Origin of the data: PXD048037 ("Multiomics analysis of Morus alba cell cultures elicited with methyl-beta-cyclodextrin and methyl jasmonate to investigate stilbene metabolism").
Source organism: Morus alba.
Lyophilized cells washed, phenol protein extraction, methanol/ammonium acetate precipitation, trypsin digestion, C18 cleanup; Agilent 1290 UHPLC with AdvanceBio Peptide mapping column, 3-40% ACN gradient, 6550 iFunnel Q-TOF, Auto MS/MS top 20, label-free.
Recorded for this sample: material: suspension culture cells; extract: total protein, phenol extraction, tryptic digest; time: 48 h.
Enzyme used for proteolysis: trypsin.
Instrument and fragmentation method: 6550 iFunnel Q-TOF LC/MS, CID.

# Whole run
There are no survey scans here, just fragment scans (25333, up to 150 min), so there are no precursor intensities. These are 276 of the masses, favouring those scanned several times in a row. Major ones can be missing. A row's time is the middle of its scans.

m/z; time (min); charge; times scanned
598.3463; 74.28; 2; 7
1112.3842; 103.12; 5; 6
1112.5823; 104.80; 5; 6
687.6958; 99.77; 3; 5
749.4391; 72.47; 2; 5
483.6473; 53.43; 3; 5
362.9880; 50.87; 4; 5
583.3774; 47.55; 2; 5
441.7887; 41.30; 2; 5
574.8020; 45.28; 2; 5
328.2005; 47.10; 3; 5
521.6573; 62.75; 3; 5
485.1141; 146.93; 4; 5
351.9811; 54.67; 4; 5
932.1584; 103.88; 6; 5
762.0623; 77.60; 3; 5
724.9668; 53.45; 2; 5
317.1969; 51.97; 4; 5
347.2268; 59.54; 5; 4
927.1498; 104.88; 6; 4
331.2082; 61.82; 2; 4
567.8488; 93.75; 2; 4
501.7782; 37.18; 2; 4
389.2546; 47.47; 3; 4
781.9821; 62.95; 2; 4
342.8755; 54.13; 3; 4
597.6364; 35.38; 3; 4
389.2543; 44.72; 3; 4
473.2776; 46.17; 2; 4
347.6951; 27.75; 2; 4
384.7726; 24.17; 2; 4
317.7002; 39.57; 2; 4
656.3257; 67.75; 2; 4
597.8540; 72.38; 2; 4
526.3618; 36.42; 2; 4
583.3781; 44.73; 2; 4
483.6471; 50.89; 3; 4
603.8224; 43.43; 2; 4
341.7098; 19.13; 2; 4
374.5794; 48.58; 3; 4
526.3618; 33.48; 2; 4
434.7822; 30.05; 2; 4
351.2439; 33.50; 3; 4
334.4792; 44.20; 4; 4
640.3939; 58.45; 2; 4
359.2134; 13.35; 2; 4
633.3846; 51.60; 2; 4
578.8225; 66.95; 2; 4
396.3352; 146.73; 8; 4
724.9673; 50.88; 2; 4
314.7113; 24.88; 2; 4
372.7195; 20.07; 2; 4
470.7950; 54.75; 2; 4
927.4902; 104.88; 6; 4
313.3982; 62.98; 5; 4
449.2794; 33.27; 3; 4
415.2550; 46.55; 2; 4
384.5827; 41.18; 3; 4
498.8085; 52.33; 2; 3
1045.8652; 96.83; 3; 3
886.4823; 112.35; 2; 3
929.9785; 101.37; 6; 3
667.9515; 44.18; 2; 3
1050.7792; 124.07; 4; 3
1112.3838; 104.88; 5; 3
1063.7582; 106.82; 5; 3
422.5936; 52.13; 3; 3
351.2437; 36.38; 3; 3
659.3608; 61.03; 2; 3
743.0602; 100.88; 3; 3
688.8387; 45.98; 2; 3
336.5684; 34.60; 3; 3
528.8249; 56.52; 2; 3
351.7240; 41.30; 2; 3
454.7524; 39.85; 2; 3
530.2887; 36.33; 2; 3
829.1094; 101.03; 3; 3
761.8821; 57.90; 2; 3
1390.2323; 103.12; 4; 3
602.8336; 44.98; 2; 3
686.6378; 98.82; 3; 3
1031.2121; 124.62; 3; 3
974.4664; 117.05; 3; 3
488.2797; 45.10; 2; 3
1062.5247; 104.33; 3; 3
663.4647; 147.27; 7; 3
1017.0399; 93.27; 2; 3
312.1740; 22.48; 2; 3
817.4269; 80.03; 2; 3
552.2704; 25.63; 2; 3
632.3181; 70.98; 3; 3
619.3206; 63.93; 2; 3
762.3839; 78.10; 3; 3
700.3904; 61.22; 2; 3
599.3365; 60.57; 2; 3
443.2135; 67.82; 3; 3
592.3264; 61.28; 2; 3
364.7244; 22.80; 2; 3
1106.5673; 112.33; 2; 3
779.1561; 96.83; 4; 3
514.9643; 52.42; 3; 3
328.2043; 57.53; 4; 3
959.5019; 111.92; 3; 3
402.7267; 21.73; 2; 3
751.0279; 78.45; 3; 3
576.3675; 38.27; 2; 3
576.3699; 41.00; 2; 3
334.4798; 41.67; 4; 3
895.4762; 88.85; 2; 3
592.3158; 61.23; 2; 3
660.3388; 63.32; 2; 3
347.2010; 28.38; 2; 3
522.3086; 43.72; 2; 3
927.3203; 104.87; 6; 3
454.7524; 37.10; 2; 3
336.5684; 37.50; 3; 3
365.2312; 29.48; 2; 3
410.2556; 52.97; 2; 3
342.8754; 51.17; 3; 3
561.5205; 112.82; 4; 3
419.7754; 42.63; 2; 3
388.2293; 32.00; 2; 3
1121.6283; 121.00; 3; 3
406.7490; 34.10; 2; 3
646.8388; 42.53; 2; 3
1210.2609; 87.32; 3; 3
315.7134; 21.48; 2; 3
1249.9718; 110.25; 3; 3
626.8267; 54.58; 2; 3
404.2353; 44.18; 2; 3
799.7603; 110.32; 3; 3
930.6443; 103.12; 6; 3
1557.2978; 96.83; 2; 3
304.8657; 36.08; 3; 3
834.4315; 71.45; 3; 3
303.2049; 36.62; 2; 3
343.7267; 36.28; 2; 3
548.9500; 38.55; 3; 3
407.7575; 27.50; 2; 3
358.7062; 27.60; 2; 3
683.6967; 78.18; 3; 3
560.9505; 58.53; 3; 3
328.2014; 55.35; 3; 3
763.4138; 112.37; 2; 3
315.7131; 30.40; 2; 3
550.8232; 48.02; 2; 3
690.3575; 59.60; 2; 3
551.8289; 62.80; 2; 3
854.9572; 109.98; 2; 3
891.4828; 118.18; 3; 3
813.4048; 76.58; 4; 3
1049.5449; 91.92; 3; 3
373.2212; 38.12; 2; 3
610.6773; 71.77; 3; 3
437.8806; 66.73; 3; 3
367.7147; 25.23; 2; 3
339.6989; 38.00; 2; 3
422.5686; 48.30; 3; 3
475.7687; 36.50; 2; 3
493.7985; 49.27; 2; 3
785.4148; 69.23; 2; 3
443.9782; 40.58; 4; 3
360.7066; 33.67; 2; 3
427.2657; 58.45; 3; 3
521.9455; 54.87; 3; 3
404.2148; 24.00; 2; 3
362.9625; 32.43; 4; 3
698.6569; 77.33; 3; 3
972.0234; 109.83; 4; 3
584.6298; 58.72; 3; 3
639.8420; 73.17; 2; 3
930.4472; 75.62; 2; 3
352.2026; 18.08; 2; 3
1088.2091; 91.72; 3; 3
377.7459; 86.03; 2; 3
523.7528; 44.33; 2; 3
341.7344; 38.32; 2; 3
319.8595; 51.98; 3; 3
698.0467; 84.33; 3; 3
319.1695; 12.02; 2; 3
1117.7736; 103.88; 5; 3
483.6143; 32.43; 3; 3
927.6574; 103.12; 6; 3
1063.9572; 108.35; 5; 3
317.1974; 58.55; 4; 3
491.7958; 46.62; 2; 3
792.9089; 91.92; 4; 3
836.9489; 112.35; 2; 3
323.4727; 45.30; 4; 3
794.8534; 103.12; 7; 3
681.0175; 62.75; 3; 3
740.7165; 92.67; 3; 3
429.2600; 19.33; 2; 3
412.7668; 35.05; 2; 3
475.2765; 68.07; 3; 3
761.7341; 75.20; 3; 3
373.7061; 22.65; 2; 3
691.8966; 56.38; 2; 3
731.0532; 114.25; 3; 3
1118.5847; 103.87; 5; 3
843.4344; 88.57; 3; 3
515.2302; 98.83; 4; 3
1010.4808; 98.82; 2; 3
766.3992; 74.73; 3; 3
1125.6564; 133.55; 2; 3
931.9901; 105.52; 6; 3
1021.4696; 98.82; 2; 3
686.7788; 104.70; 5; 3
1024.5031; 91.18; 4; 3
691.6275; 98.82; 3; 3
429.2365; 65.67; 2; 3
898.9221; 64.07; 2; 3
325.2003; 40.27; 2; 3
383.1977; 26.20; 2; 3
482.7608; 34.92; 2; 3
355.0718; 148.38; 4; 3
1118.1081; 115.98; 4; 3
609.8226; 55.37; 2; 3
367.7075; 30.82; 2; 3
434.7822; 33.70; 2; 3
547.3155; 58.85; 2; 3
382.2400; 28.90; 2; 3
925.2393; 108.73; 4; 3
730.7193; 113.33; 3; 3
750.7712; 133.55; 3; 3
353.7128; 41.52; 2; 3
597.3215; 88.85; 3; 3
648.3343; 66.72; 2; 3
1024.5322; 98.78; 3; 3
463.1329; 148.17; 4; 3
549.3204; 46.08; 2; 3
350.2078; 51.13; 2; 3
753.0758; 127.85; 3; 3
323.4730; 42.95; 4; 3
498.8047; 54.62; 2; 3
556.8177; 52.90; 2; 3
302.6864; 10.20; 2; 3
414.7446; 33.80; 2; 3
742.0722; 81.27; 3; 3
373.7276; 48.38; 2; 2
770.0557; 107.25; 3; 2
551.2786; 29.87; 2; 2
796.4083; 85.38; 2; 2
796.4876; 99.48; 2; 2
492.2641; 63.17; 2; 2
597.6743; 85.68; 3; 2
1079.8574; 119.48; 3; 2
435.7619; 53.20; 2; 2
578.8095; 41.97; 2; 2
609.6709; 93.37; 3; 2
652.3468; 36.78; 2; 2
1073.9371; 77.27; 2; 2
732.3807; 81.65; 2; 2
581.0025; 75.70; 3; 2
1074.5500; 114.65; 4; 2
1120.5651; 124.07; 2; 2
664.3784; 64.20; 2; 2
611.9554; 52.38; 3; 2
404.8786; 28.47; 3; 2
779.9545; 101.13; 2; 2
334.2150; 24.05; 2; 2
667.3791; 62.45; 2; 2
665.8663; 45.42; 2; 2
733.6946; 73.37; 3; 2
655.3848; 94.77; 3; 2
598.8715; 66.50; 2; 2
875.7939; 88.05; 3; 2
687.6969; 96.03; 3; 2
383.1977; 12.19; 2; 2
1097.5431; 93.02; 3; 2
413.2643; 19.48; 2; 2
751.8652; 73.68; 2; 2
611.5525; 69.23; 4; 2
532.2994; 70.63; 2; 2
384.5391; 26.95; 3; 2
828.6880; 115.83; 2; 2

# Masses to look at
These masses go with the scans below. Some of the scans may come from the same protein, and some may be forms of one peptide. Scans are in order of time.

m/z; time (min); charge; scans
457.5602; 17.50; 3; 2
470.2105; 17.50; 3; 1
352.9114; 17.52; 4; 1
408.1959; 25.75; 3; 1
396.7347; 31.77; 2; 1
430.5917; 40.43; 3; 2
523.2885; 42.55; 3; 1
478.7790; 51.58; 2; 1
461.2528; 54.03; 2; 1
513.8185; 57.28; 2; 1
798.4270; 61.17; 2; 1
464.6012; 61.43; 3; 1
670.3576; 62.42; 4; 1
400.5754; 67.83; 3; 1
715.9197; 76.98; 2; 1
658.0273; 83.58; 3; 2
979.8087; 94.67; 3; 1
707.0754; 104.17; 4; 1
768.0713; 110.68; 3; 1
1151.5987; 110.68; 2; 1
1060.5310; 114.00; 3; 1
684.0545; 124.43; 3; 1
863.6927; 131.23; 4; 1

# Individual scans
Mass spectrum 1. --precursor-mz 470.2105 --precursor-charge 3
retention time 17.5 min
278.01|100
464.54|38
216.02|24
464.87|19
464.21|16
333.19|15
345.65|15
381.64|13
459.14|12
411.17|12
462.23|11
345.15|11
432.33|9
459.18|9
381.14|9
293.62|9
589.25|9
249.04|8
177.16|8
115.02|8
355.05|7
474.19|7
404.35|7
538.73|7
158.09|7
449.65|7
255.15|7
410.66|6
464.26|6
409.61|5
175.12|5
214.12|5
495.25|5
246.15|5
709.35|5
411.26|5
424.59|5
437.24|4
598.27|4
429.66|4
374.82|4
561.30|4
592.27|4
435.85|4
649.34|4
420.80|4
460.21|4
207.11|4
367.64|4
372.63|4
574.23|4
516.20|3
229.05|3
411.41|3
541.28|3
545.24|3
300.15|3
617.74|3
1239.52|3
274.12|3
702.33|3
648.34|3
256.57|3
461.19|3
What it could be:
- NVIHGSDSVESAR and a calcium ion in place of two protons (+37.947 Da), position not fixed by the fragments | fairly high, 90%
From: Nucleoside diphosphate kinase (L484_001634, W9SL33, Morus notabilis)
Marked peaks:
ion	m/z
y1	175.12
y2	246.15
y3	333.19
y4	462.23
y5	561.30
y6	648.34
y11++	598.27
b2	214.12
b4	464.26
b7++	381.14
b10++	538.73
y1-NH3	158.09
y11-H2O++	589.25
b7-NH3++	372.63
precursor-H2O+++	464.21
precursor-NH3+++	464.54

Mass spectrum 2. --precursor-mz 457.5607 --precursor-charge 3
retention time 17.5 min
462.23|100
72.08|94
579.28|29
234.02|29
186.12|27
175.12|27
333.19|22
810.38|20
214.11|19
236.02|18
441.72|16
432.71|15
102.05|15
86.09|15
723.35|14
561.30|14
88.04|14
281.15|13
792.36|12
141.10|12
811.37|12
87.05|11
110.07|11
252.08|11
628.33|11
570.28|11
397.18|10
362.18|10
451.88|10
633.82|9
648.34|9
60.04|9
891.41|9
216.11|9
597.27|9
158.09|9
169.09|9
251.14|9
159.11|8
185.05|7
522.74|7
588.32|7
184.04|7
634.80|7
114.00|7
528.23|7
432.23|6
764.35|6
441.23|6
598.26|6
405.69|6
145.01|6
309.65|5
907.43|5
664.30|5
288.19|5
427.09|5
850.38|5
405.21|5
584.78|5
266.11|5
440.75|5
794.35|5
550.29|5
Compared with scan 1, this peptide measures about 37.95 Da lighter. Shared peaks include scan 1's y1, y3, y4, y5 and y6. Shifted by that mass, divided by the ion's charge: that scan's b7++ to 362.18, y11++ to 579.28.
What it could be:
- NVIHGSDSVESAR | high, 99%
From: Nucleoside diphosphate kinase (L484_001634, W9SL33, Morus notabilis)
Marked peaks:
ion	m/z
y1	175.12
y3	333.19
y4	462.23
y5	561.30
y5++	281.15
y6	648.34
y8	850.38
y9	907.43
y10++	522.74
y11++	579.28
b7	723.35
b7++	362.18
b8	810.38
b8++	405.69
y1-NH3	158.09
y11-H2O++	570.28
b8-H2O	792.36
b8-NH3++	397.18
a1	87.05
a2	186.12
precursor-NH3+++	451.88
immonium S	60.04
immonium V	72.08
immonium L/I	86.09
immonium D	88.04
immonium E	102.05
immonium H	110.07

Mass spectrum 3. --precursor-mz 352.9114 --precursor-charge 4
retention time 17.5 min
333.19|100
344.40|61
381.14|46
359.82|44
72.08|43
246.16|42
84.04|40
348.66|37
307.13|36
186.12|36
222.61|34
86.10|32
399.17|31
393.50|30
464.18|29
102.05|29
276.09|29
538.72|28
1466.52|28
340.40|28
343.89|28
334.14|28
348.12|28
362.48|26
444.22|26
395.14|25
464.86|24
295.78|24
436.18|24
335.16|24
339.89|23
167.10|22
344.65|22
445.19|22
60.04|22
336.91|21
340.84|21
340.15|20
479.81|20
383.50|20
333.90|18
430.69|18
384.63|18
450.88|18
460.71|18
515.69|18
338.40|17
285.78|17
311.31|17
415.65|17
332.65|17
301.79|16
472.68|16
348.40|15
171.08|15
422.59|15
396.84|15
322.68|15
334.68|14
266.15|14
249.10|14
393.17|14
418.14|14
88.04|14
What it could be: no confident match

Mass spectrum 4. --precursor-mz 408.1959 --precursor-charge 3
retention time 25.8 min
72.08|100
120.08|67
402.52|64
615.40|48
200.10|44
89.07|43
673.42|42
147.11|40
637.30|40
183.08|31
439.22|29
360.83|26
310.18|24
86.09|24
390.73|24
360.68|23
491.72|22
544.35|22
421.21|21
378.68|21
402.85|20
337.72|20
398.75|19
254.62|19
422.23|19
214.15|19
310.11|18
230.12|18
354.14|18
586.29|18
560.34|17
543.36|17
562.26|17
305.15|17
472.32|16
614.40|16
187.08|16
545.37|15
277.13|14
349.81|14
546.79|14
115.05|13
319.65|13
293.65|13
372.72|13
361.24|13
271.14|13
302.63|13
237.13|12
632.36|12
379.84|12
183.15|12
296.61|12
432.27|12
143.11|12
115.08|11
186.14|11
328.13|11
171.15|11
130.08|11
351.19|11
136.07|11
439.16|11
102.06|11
What it could be:
- VVHGDEFEYK | high, 99%
From: phosphoglucomutase (alpha-D-glucose-1,6-bisphosphate-dependent) (L484_011993, W9RGV2, Morus notabilis)
Marked peaks:
ion	m/z
y1	147.11
y2	310.18
y3	439.22
y4	586.29
y4++	293.65
y9++	562.26
b5++	254.62
b6	637.30
y1-NH3	130.08
y3-H2O	421.21
a2	171.15
precursor-NH3+++	402.52
int HGDE	439.16
immonium V	72.08
immonium E	102.06
immonium F	120.08
immonium Y	136.07

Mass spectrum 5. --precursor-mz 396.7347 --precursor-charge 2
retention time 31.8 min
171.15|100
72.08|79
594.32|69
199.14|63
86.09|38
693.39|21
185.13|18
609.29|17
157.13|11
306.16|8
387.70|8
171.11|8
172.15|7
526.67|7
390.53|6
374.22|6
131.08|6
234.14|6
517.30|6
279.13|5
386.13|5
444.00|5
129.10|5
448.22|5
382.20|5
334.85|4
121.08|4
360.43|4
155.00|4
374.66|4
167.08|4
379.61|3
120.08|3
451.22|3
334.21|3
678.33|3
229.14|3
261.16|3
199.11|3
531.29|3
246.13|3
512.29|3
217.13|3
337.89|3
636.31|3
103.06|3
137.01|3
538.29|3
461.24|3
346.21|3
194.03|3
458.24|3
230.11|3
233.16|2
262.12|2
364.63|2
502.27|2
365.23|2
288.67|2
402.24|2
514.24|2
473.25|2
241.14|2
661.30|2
What it could be:
- VVFNVSK | medium, 80%
From: phosphoglucomutase (alpha-D-glucose-1,6-bisphosphate-dependent) (L484_011993, W9RGV2, Morus notabilis), if the peptide is right
Marked peaks:
ion	m/z
y2	234.14
y5	594.32
y6	693.39
b2	199.14
b3	346.21
a2	171.15
int FN	262.12
int FNVS	448.22
immonium V	72.08
immonium F	120.08

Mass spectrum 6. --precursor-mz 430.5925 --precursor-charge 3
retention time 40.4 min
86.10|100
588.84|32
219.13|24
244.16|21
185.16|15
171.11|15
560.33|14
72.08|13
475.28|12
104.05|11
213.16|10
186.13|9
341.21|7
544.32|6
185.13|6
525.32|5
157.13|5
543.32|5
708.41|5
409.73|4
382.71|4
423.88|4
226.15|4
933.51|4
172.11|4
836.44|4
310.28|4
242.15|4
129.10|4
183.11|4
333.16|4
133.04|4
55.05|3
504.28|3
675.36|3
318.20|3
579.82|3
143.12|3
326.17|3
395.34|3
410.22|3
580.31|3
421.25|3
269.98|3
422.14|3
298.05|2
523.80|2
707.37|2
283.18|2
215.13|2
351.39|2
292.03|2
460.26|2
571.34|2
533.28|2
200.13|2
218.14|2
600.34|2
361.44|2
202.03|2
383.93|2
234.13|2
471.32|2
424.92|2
What it could be:
- LGAVLQHEVVPK | high, 99%
From: Mitochondrial outer membrane protein porin 2 (L484_009397, W9RIY9, Morus notabilis)
Marked peaks:
ion	m/z
y2	244.16
y5	571.34
y6	708.41
y8++	475.28
y10++	560.33
y11++	588.84
b2	171.11
b3	242.15
b4	341.21
b10++	523.80
y1-H2O	129.10
y7-H2O++	409.73
y7-NH3++	410.22
a2	143.12
precursor-NH3+++	424.92
immonium V	72.08
immonium L/I	86.10

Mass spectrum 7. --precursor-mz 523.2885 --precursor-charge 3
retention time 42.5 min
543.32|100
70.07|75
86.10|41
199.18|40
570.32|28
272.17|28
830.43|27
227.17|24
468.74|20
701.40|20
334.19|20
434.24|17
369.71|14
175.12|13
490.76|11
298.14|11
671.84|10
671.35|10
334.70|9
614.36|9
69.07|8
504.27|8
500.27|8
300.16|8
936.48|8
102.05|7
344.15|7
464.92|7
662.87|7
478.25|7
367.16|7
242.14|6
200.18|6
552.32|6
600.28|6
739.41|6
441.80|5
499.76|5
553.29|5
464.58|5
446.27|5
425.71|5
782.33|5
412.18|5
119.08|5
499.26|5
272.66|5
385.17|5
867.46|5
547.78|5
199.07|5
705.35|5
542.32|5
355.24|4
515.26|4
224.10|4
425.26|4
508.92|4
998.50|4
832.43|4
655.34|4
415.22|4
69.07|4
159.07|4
What it could be:
- IIGATNPAESAPGTIR | high, 99%
From: Nucleoside diphosphate kinase (L484_001634, W9SL33, Morus notabilis)
Marked peaks:
ion	m/z
y1	175.12
y4	446.27
y5	543.32
y5++	272.17
y6	614.36
y7	701.40
y8	830.43
y10++	499.76
y14++	671.35
b2	227.17
b4	355.24
b6	570.32
b9	867.46
y10-H2O++	490.76
y11-H2O++	547.78
b6-H2O	552.32
b6-NH3	553.29
b10-H2O	936.48
a2	199.18
int PAE	298.14
int GATN	344.15
int PAES	385.17
immonium P	70.07
immonium L/I	86.10

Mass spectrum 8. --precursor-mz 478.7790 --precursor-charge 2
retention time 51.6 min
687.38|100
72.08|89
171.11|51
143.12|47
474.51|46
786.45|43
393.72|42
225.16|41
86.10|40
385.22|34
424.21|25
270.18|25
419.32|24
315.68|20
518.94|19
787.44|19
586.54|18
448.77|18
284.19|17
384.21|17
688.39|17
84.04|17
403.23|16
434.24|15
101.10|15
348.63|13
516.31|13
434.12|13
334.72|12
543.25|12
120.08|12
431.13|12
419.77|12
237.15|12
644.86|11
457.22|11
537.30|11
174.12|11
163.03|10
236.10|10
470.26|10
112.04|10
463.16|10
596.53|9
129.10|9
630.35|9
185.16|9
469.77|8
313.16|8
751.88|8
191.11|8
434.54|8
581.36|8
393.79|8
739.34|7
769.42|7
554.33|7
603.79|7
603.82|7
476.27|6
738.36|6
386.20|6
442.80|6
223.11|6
What it could be:
- GLVGNIIS[+27.9949]R | fairly high, 85%
From: Nucleoside diphosphate kinase (L484_001634, W9SL33, Morus notabilis)
Marked peaks:
ion	m/z
y3	403.23
y4	516.31
y5	630.35
y5++	315.68
y6	687.38
y7	786.45
y7++	393.72
b2	171.11
b3	270.18
b6	554.33
y3-H2O	385.22
y3-NH3	386.20
y7-NH3	769.42
b5-NH3	424.21
b6-NH3	537.30
a2	143.12
precursor-H2O++	469.77
precursor-NH3++	470.26
immonium V	72.08
immonium L/I	86.10

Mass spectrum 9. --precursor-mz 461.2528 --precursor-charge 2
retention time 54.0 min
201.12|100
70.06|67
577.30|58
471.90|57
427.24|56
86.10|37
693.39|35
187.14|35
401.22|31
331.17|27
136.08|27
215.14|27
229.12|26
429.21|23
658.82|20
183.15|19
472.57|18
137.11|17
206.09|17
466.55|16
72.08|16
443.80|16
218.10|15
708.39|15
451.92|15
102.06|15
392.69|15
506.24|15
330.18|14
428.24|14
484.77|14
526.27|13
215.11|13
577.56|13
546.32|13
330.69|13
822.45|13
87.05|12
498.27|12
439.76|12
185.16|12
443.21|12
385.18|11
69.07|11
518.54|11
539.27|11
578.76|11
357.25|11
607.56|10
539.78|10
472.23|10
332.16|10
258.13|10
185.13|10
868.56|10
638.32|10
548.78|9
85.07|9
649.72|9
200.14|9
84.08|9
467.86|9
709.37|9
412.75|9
What it could be: no confident match

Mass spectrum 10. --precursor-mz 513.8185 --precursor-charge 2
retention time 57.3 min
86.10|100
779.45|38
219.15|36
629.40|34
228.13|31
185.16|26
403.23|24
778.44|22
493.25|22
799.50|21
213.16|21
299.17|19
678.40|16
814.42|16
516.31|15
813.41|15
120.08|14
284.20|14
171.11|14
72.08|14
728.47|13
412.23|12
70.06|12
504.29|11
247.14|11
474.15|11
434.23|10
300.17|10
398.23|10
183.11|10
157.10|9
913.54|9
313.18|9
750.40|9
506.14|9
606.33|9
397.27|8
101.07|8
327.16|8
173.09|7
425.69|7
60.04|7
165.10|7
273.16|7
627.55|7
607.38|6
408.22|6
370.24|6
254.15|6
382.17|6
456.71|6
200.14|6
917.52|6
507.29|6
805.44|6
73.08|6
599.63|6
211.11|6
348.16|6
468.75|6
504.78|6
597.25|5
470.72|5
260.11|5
What it could be:
- LNAVLLVER | high, 99%
From: Glycosyltransferase (L484_018527, W9S3Q8, Morus notabilis)
Marked peaks:
ion	m/z
y3	403.23
y4	516.31
y5	629.40
y6	728.47
y7	799.50
y8	913.54
b2	228.13
b3	299.17
b4	398.23
b6-NH3	607.38
a2	200.14
a4	370.24
int AVL	284.20
immonium V	72.08
immonium L/I	86.10

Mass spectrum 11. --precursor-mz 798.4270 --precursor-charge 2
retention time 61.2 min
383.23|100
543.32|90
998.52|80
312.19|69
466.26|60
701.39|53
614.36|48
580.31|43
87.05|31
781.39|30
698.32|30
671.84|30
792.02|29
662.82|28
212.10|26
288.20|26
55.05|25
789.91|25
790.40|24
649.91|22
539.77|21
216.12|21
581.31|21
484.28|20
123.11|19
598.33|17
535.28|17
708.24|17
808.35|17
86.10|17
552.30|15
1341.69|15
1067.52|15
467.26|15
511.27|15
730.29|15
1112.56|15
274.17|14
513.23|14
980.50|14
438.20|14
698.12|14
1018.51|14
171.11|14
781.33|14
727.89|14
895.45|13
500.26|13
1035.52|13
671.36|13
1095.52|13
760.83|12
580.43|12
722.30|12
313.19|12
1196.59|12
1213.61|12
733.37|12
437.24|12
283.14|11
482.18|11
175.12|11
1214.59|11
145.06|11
Against scan 7, the neutral mass is about 28.00 Da heavier. The peaks in common include scan 7's y1, y5, y6 and y7. Moved by the same mass: scan 7's b4 to 383.23, b6 to 598.33, b9 to 895.45.
What it could be:
- [+27.9949]-IIGATNPAESAPGTIR | fairly high, 90%
From: Nucleoside diphosphate kinase (L484_001634, W9SL33, Morus notabilis)
Marked peaks:
ion	m/z
y1	175.12
y2	288.20
y5	543.32
y6	614.36
y7	701.39
y10	998.52
y11	1112.56
y12	1213.61
y14	1341.69
y15++	727.89
b3	312.19
b4	383.23
b5	484.28
b6	598.33
b9	895.45
y10-H2O	980.50
y12-NH3	1196.59
y14-NH3++	662.82
b5-H2O	466.26
b6-H2O	580.31
b11-H2O	1035.52
precursor-NH3++	789.91
int IG	171.11
int NP	212.10
int NPA	283.14
immonium L/I	86.10
immonium N	87.05

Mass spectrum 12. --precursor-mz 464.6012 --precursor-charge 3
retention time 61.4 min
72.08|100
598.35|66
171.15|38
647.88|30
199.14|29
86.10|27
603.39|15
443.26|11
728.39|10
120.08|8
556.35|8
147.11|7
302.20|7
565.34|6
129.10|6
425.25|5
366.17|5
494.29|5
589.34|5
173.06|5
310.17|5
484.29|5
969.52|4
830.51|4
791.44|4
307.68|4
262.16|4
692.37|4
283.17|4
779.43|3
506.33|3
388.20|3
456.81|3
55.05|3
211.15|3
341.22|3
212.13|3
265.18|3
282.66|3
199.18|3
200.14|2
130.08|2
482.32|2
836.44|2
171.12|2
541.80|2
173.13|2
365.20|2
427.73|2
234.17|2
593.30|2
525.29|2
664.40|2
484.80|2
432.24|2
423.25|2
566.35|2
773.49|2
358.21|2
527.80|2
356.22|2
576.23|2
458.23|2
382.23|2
What it could be:
- KGGLSIGDVAAIYK | high, 99%
From: Mitochondrial outer membrane protein porin 2 (L484_009397, W9RIY9, Morus notabilis)
Marked peaks:
ion	m/z
y1	147.11
y2	310.17
y3	423.25
y3++	212.13
y4	494.29
y5	565.34
y5++	283.17
y6	664.40
y7	779.43
y8	836.44
b4	356.22
b5	443.26
b6	556.35
b8	728.39
b11	969.52
b12++	541.80
y1-H2O	129.10
y1-NH3	130.08
b5-H2O	425.25
int GD	173.06
immonium V	72.08
immonium L/I	86.10

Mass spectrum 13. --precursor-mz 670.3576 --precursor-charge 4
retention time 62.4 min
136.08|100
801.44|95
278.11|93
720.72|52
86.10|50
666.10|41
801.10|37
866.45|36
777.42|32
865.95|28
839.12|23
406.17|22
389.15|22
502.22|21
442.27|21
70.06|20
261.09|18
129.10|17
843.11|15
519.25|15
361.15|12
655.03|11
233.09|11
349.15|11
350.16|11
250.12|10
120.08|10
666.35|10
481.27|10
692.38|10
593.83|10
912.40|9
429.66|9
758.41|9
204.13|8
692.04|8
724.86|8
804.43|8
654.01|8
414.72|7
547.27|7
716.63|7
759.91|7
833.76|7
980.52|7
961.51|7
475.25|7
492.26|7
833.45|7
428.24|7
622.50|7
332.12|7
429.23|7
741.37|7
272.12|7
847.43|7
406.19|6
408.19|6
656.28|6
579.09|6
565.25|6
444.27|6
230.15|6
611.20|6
What it could be: no confident match

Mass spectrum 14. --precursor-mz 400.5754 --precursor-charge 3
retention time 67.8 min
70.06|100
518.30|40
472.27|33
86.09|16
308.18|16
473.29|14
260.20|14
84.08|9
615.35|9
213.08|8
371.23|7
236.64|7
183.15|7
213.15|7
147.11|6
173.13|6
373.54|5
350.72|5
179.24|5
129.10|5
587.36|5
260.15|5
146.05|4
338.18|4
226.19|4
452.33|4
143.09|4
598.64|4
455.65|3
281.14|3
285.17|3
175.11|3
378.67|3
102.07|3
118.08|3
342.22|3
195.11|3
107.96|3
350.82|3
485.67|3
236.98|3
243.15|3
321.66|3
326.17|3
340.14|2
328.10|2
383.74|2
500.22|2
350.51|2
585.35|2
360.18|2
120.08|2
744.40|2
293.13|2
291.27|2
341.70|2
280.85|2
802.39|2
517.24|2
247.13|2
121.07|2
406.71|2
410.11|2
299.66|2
What it could be:
- KIEFPLPDIK | fairly high, 95%
From: 26S proteasome regulatory subunit 4-B-like protein (L484_015161, W9SS15, Morus notabilis)
Marked peaks:
ion	m/z
y1	147.11
y2	260.20
y4	472.27
y4++	236.64
b3	371.23
b4	518.30
b5	615.35
b5++	308.18
a5	587.36
int PD	213.08
int LPD	326.17
immonium P	70.06
immonium K-NH3	84.08
immonium L/I	86.09
immonium F	120.08

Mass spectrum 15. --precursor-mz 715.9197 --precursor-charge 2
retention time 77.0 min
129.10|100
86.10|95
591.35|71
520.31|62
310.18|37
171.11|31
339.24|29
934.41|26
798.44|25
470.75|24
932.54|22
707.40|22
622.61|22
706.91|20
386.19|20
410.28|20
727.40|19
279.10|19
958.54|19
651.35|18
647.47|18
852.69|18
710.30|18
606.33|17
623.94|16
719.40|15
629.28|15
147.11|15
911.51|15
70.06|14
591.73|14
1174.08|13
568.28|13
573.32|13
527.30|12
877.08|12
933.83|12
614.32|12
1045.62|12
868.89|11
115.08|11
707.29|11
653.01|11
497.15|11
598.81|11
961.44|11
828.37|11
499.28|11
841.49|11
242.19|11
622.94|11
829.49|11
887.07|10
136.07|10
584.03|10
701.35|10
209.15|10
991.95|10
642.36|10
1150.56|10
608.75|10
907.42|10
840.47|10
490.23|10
What it could be:
- LGSQLDIIAPIKY | high, 99%
From: 60S ribosomal protein L13a-4 (L484_021592, W9RXW8, Morus notabilis)
Marked peaks:
ion	m/z
y2	310.18
y4	520.31
y5	591.35
y8	932.54
y9	1045.62
b2	171.11
b5	499.28
b6	614.32
b7	727.40
b8	840.47
b9	911.51
precursor-H2O++	706.91
precursor-NH3++	707.40
int PIK	339.24
immonium P	70.06
immonium L/I	86.10
immonium Y	136.07

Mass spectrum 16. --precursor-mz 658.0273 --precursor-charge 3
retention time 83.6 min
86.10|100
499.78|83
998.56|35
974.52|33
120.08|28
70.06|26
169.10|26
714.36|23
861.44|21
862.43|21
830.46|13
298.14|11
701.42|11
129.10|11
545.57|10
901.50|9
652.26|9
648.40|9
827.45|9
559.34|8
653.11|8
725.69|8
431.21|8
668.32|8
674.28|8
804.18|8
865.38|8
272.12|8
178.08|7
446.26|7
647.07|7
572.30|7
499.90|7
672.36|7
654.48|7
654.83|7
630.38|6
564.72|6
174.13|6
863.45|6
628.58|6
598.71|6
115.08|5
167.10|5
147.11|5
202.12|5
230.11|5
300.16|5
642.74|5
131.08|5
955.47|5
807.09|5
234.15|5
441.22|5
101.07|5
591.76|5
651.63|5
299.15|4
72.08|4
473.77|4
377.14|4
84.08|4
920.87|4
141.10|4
What it could be:
- KVEVEEFLPAEAAIDAIK | high, 99%
From: inorganic diphosphatase (L484_026756, W9SD68, Morus notabilis)
Marked peaks:
ion	m/z
y4	446.26
y5	559.34
y6	630.38
y7	701.42
y8	830.46
y9	901.50
y10	998.56
y10++	499.78
b6	714.36
b7	861.44
b7++	431.21
b8	974.52
y1-H2O	129.10
int PA-CO	141.10
int PA	169.10
immonium P	70.06
immonium V	72.08
immonium K-NH3	84.08
immonium L/I	86.10
immonium F	120.08

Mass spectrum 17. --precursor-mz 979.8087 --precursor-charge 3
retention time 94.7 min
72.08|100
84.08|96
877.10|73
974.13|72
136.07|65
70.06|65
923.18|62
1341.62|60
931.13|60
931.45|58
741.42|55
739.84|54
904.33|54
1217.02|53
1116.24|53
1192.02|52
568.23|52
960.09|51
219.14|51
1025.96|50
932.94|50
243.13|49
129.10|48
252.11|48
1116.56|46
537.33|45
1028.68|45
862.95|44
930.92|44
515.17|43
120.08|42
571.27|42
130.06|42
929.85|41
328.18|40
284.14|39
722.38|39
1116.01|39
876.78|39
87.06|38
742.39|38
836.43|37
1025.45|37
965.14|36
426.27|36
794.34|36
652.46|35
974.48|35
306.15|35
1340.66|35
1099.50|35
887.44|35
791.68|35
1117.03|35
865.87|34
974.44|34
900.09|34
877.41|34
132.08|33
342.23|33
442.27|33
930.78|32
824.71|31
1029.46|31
What it could be:
- KEIALWFPEGTVNWQSNAHPWIYE, carrying a sodium ion in place of a proton (+21.982 Da) at an undetermined site | very low, 30%
From: Nucleoside diphosphate kinase (L484_001634, W9SL33, Morus notabilis), if the peptide is right
Marked peaks:
ion	m/z
y17++	1025.45
y19++	1192.02
y22++	1340.66
b4	442.27
b6	741.42
b14++	836.43
b5-H2O	537.33
precursor-NH3+++	974.13
int AHP	306.15
immonium P	70.06
immonium V	72.08
immonium K-NH3	84.08
immonium N	87.06
immonium F	120.08
immonium Y	136.07
y17++ iso1	1025.96

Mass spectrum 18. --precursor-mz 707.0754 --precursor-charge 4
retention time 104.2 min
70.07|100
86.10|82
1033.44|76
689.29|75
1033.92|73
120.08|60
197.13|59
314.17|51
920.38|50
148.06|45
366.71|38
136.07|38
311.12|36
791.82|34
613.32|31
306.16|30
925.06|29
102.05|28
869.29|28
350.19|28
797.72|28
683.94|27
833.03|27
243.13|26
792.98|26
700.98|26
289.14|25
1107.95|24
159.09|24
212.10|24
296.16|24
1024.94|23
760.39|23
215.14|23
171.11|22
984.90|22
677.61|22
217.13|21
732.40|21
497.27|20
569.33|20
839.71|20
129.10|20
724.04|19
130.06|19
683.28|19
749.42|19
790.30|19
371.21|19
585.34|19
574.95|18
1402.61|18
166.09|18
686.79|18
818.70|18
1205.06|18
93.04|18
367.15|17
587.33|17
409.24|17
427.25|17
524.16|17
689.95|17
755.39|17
What it could be: not identified

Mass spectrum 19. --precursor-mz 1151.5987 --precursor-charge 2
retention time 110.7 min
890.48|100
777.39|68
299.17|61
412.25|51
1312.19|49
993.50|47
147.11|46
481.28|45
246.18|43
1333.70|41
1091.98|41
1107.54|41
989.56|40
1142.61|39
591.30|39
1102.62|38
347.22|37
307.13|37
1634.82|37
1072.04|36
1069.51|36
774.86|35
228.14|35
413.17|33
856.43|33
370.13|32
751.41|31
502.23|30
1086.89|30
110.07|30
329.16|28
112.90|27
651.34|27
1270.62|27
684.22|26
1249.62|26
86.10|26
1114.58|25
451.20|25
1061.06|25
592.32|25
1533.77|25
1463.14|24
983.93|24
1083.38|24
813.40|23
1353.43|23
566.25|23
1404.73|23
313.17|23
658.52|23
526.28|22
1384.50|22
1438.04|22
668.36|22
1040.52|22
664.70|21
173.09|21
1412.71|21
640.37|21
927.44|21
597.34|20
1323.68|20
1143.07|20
What it could be:
- INAINAATEAAC[+57.0215]LVLSVDETVK | high, 99%
From: T-complex protein 1 subunit eta (L484_018697, W9S7B2, Morus notabilis)
Marked peaks:
ion	m/z
y1	147.11
y2	246.18
y3	347.22
y5	591.30
y7	777.39
y8	890.48
y9	989.56
y10	1102.62
y12	1333.70
y13	1404.73
y14	1533.77
y15	1634.82
b2	228.14
b3	299.17
b4	412.25
b6	597.34
b7	668.36
b11	1040.52
b14	1412.71
y19-H2O++	993.50
b7-NH3	651.34
b8-H2O	751.41
precursor-H2O++	1142.61
precursor-NH3++	1143.07
immonium L/I	86.10

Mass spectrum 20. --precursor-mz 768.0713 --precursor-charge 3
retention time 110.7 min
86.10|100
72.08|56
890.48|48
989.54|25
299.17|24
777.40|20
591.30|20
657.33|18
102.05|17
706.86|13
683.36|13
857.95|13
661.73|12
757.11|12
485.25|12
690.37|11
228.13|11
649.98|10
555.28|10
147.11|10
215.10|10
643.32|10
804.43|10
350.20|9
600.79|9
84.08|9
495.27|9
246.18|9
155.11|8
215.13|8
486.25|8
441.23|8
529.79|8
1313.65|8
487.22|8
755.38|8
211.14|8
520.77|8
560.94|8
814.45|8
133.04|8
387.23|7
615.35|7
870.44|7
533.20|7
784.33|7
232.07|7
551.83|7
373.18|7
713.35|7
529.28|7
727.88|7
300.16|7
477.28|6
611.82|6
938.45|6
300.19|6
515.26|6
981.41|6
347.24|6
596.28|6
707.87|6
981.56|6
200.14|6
The same neutral mass as scan 19, in a different charge state and at about the same time. The peaks in common include that scan's b2, b3, y1, y2, y5, y7, y8 and y9.
What it could be:
- INAINAATEAAC[+57.0215]LVLSVDETVK | fairly high, 90%
From: T-complex protein 1 subunit eta (L484_018697, W9S7B2, Morus notabilis)
Marked peaks:
ion	m/z
y1	147.11
y2	246.18
y5	591.30
y6	690.37
y7	777.40
y8	890.48
y9	989.54
y9++	495.27
b2	228.13
b3	299.17
b13	1313.65
a2	200.14
int AC[+57.0215]	232.07
immonium V	72.08
immonium K-NH3	84.08
immonium L/I	86.10
immonium E	102.05

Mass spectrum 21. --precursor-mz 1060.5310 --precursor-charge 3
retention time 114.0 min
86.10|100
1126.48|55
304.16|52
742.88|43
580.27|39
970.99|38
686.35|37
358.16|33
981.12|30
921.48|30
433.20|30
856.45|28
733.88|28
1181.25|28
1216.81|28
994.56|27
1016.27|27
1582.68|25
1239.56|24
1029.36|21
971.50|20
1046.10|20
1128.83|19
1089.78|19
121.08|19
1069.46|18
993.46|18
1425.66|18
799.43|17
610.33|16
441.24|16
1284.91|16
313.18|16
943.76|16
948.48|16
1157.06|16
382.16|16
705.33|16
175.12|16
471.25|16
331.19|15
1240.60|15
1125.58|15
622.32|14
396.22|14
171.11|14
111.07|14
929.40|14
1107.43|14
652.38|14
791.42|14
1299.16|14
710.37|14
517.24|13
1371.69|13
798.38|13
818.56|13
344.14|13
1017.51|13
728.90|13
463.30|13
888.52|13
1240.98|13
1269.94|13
What it could be:
- VAAATGGTVQTSVNNIIDEVLGTC[+57.0215]EVFEER | fairly high, 90%
From: T-complex protein 1 subunit eta (L484_018697, W9S7B2, Morus notabilis)
Marked peaks:
ion	m/z
y1	175.12
y2	304.16
y3	433.20
y4	580.27
y8	1069.46
y9	1126.48
y10	1239.56
y13	1582.68
b2	171.11
b4	313.18
b6	471.25
b10	856.45
b15	1371.69
y26-NH3++	1425.66
b5-H2O	396.22
b9-H2O	710.37
b13-H2O	1125.58
b14-NH3	1240.60
int DEV	344.14
immonium L/I	86.10

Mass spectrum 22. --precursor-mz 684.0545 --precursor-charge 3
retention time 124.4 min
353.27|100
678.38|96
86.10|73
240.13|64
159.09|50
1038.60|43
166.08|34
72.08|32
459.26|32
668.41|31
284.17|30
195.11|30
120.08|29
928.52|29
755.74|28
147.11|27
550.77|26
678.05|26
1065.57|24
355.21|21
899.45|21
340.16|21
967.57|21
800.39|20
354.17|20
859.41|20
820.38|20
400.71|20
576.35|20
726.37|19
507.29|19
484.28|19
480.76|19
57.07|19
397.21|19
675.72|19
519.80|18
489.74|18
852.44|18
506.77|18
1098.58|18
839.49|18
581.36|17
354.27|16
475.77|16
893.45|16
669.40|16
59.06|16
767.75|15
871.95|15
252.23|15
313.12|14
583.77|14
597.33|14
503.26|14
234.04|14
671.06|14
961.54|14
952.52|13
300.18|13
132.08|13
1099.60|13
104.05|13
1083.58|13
What it could be:
- EKDGIWAVLAWLSILAHK | high, 99%
From: phosphoglucomutase (alpha-D-glucose-1,6-bisphosphate-dependent) (L484_011993, W9RGV2, Morus notabilis)
Marked peaks:
ion	m/z
y1	147.11
y2	284.17
y3	355.21
y5	581.36
y6	668.41
y8	967.57
y8++	484.28
y9	1038.60
y9++	519.80
y10++	576.35
y15++	839.49
b7	800.39
b8	899.45
b9++	506.77
b10	1083.58
b17++	952.52
y8-NH3++	475.77
b2-H2O	240.13
b10-H2O	1065.57
b13-H2O++	726.37
precursor-H2O+++	678.05
precursor-NH3+++	678.38
immonium V	72.08
immonium L/I	86.10
immonium W	159.09

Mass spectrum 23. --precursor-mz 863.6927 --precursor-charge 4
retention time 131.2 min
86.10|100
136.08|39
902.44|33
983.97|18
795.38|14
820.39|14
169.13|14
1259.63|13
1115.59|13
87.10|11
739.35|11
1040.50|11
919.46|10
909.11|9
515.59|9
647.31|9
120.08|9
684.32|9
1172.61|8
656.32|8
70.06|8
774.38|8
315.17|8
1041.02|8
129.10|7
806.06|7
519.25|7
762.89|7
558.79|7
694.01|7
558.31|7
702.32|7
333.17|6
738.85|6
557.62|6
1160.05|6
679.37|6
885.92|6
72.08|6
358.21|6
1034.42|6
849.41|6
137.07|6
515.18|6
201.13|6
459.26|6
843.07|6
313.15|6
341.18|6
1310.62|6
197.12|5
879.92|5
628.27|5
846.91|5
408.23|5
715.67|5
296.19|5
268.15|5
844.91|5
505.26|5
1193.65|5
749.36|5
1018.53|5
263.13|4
What it could be:
- [+27.9949]-HYADLSAKPFFNGLVDYIISGPVVAMVWEGK | medium, 70%
From: Nucleoside diphosphate kinase (L484_001634, W9SL33, Morus notabilis), if the peptide is right
Marked peaks:
ion	m/z
y3	333.17
y4	519.25
y6	749.36
y7	820.39
y8	919.46
y9	1018.53
y10	1115.59
y10++	558.31
y11	1172.61
y12	1259.63
b4	515.18
b5	628.27
b13++	738.85
b14++	795.38
b15++	844.91
b16++	902.44
b17++	983.97
b17+++	656.32
b18++	1040.50
b18+++	694.01
y1-H2O	129.10
y3-H2O	315.17
b21-H2O++	1160.05
int SGPV	341.18
int DYII	505.26
immonium P	70.06
immonium V	72.08
immonium L/I	86.10
immonium F	120.08
immonium Y	136.08
immonium L/I iso1	87.10
b13++ iso1	739.35

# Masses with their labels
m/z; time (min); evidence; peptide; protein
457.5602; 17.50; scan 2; NVIHGSDSVESAR; Nucleoside diphosphate kinase (W9SL33)
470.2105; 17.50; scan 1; NVIHGSDSVESAR plus a calcium ion in place of two protons (+37.947 Da), site not determined; Nucleoside diphosphate kinase (W9SL33)
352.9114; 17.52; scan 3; unknown; -
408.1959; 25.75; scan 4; VVHGDEFEYK; phosphoglucomutase (alpha-D-glucose-1,6-bisphosphate-dependent) (W9RGV2)
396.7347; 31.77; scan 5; VVFNVSK (uncertain); phosphoglucomutase (alpha-D-glucose-1,6-bisphosphate-dependent) (W9RGV2), if the peptide is right
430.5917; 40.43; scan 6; LGAVLQHEVVPK; Mitochondrial outer membrane protein porin 2 (W9RIY9)
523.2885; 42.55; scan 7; IIGATNPAESAPGTIR; Nucleoside diphosphate kinase (W9SL33)
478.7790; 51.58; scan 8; GLVGNIIS[+27.9949]R; Nucleoside diphosphate kinase (W9SL33)
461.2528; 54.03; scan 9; unknown; -
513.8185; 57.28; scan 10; LNAVLLVER; Glycosyltransferase (W9S3Q8)
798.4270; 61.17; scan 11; [+27.9949]-IIGATNPAESAPGTIR; Nucleoside diphosphate kinase (W9SL33)
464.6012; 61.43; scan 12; KGGLSIGDVAAIYK; Mitochondrial outer membrane protein porin 2 (W9RIY9)
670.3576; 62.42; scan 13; unknown; -
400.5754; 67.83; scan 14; KIEFPLPDIK; 26S proteasome regulatory subunit 4-B-like protein (W9SS15)
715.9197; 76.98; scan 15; LGSQLDIIAPIKY; 60S ribosomal protein L13a-4 (W9RXW8)
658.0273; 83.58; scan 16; KVEVEEFLPAEAAIDAIK; inorganic diphosphatase (W9SD68)
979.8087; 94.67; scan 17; KEIALWFPEGTVNWQSNAHPWIYE with a sodium ion in place of a proton (+21.982 Da); the site is not settled (only a guess); Nucleoside diphosphate kinase (W9SL33), if the peptide is right
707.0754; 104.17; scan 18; unknown; -
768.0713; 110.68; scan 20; INAINAATEAAC[+57.0215]LVLSVDETVK; T-complex protein 1 subunit eta (W9S7B2)
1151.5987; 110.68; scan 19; INAINAATEAAC[+57.0215]LVLSVDETVK; T-complex protein 1 subunit eta (W9S7B2)
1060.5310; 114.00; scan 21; VAAATGGTVQTSVNNIIDEVLGTC[+57.0215]EVFEER; T-complex protein 1 subunit eta (W9S7B2)
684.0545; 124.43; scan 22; EKDGIWAVLAWLSILAHK; phosphoglucomutase (alpha-D-glucose-1,6-bisphosphate-dependent) (W9RGV2)
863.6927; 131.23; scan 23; [+27.9949]-HYADLSAKPFFNGLVDYIISGPVVAMVWEGK (uncertain); Nucleoside diphosphate kinase (W9SL33), if the peptide is right

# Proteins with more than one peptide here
- Scans 1, 2, 7, 8 and 11: 3 peptides of Nucleoside diphosphate kinase (L484_001634, W9SL33, Morus notabilis). These scans cover residues 16-24, 87-102 and 112-124 of its 148 residues. Scans 17 and 23 may belong here too.
- Scans 4 and 22: 2 peptides of phosphoglucomutase (alpha-D-glucose-1,6-bisphosphate-dependent) (L484_011993, W9RGV2, Morus notabilis). These scans cover residues 398-415 and 488-497 of its 582 residues. Scan 5 may belong here too.
- Scans 6 and 12: 2 peptides of Mitochondrial outer membrane protein porin 2 (L484_009397, W9RIY9, Morus notabilis). These scans cover residues 48-61 and 237-248 of its 276 residues.
- Scans 19, 20 and 21: 2 peptides of T-complex protein 1 subunit eta (L484_018697, W9S7B2, Morus notabilis). These scans cover residues 399-428 and 580-601 of its 636 residues.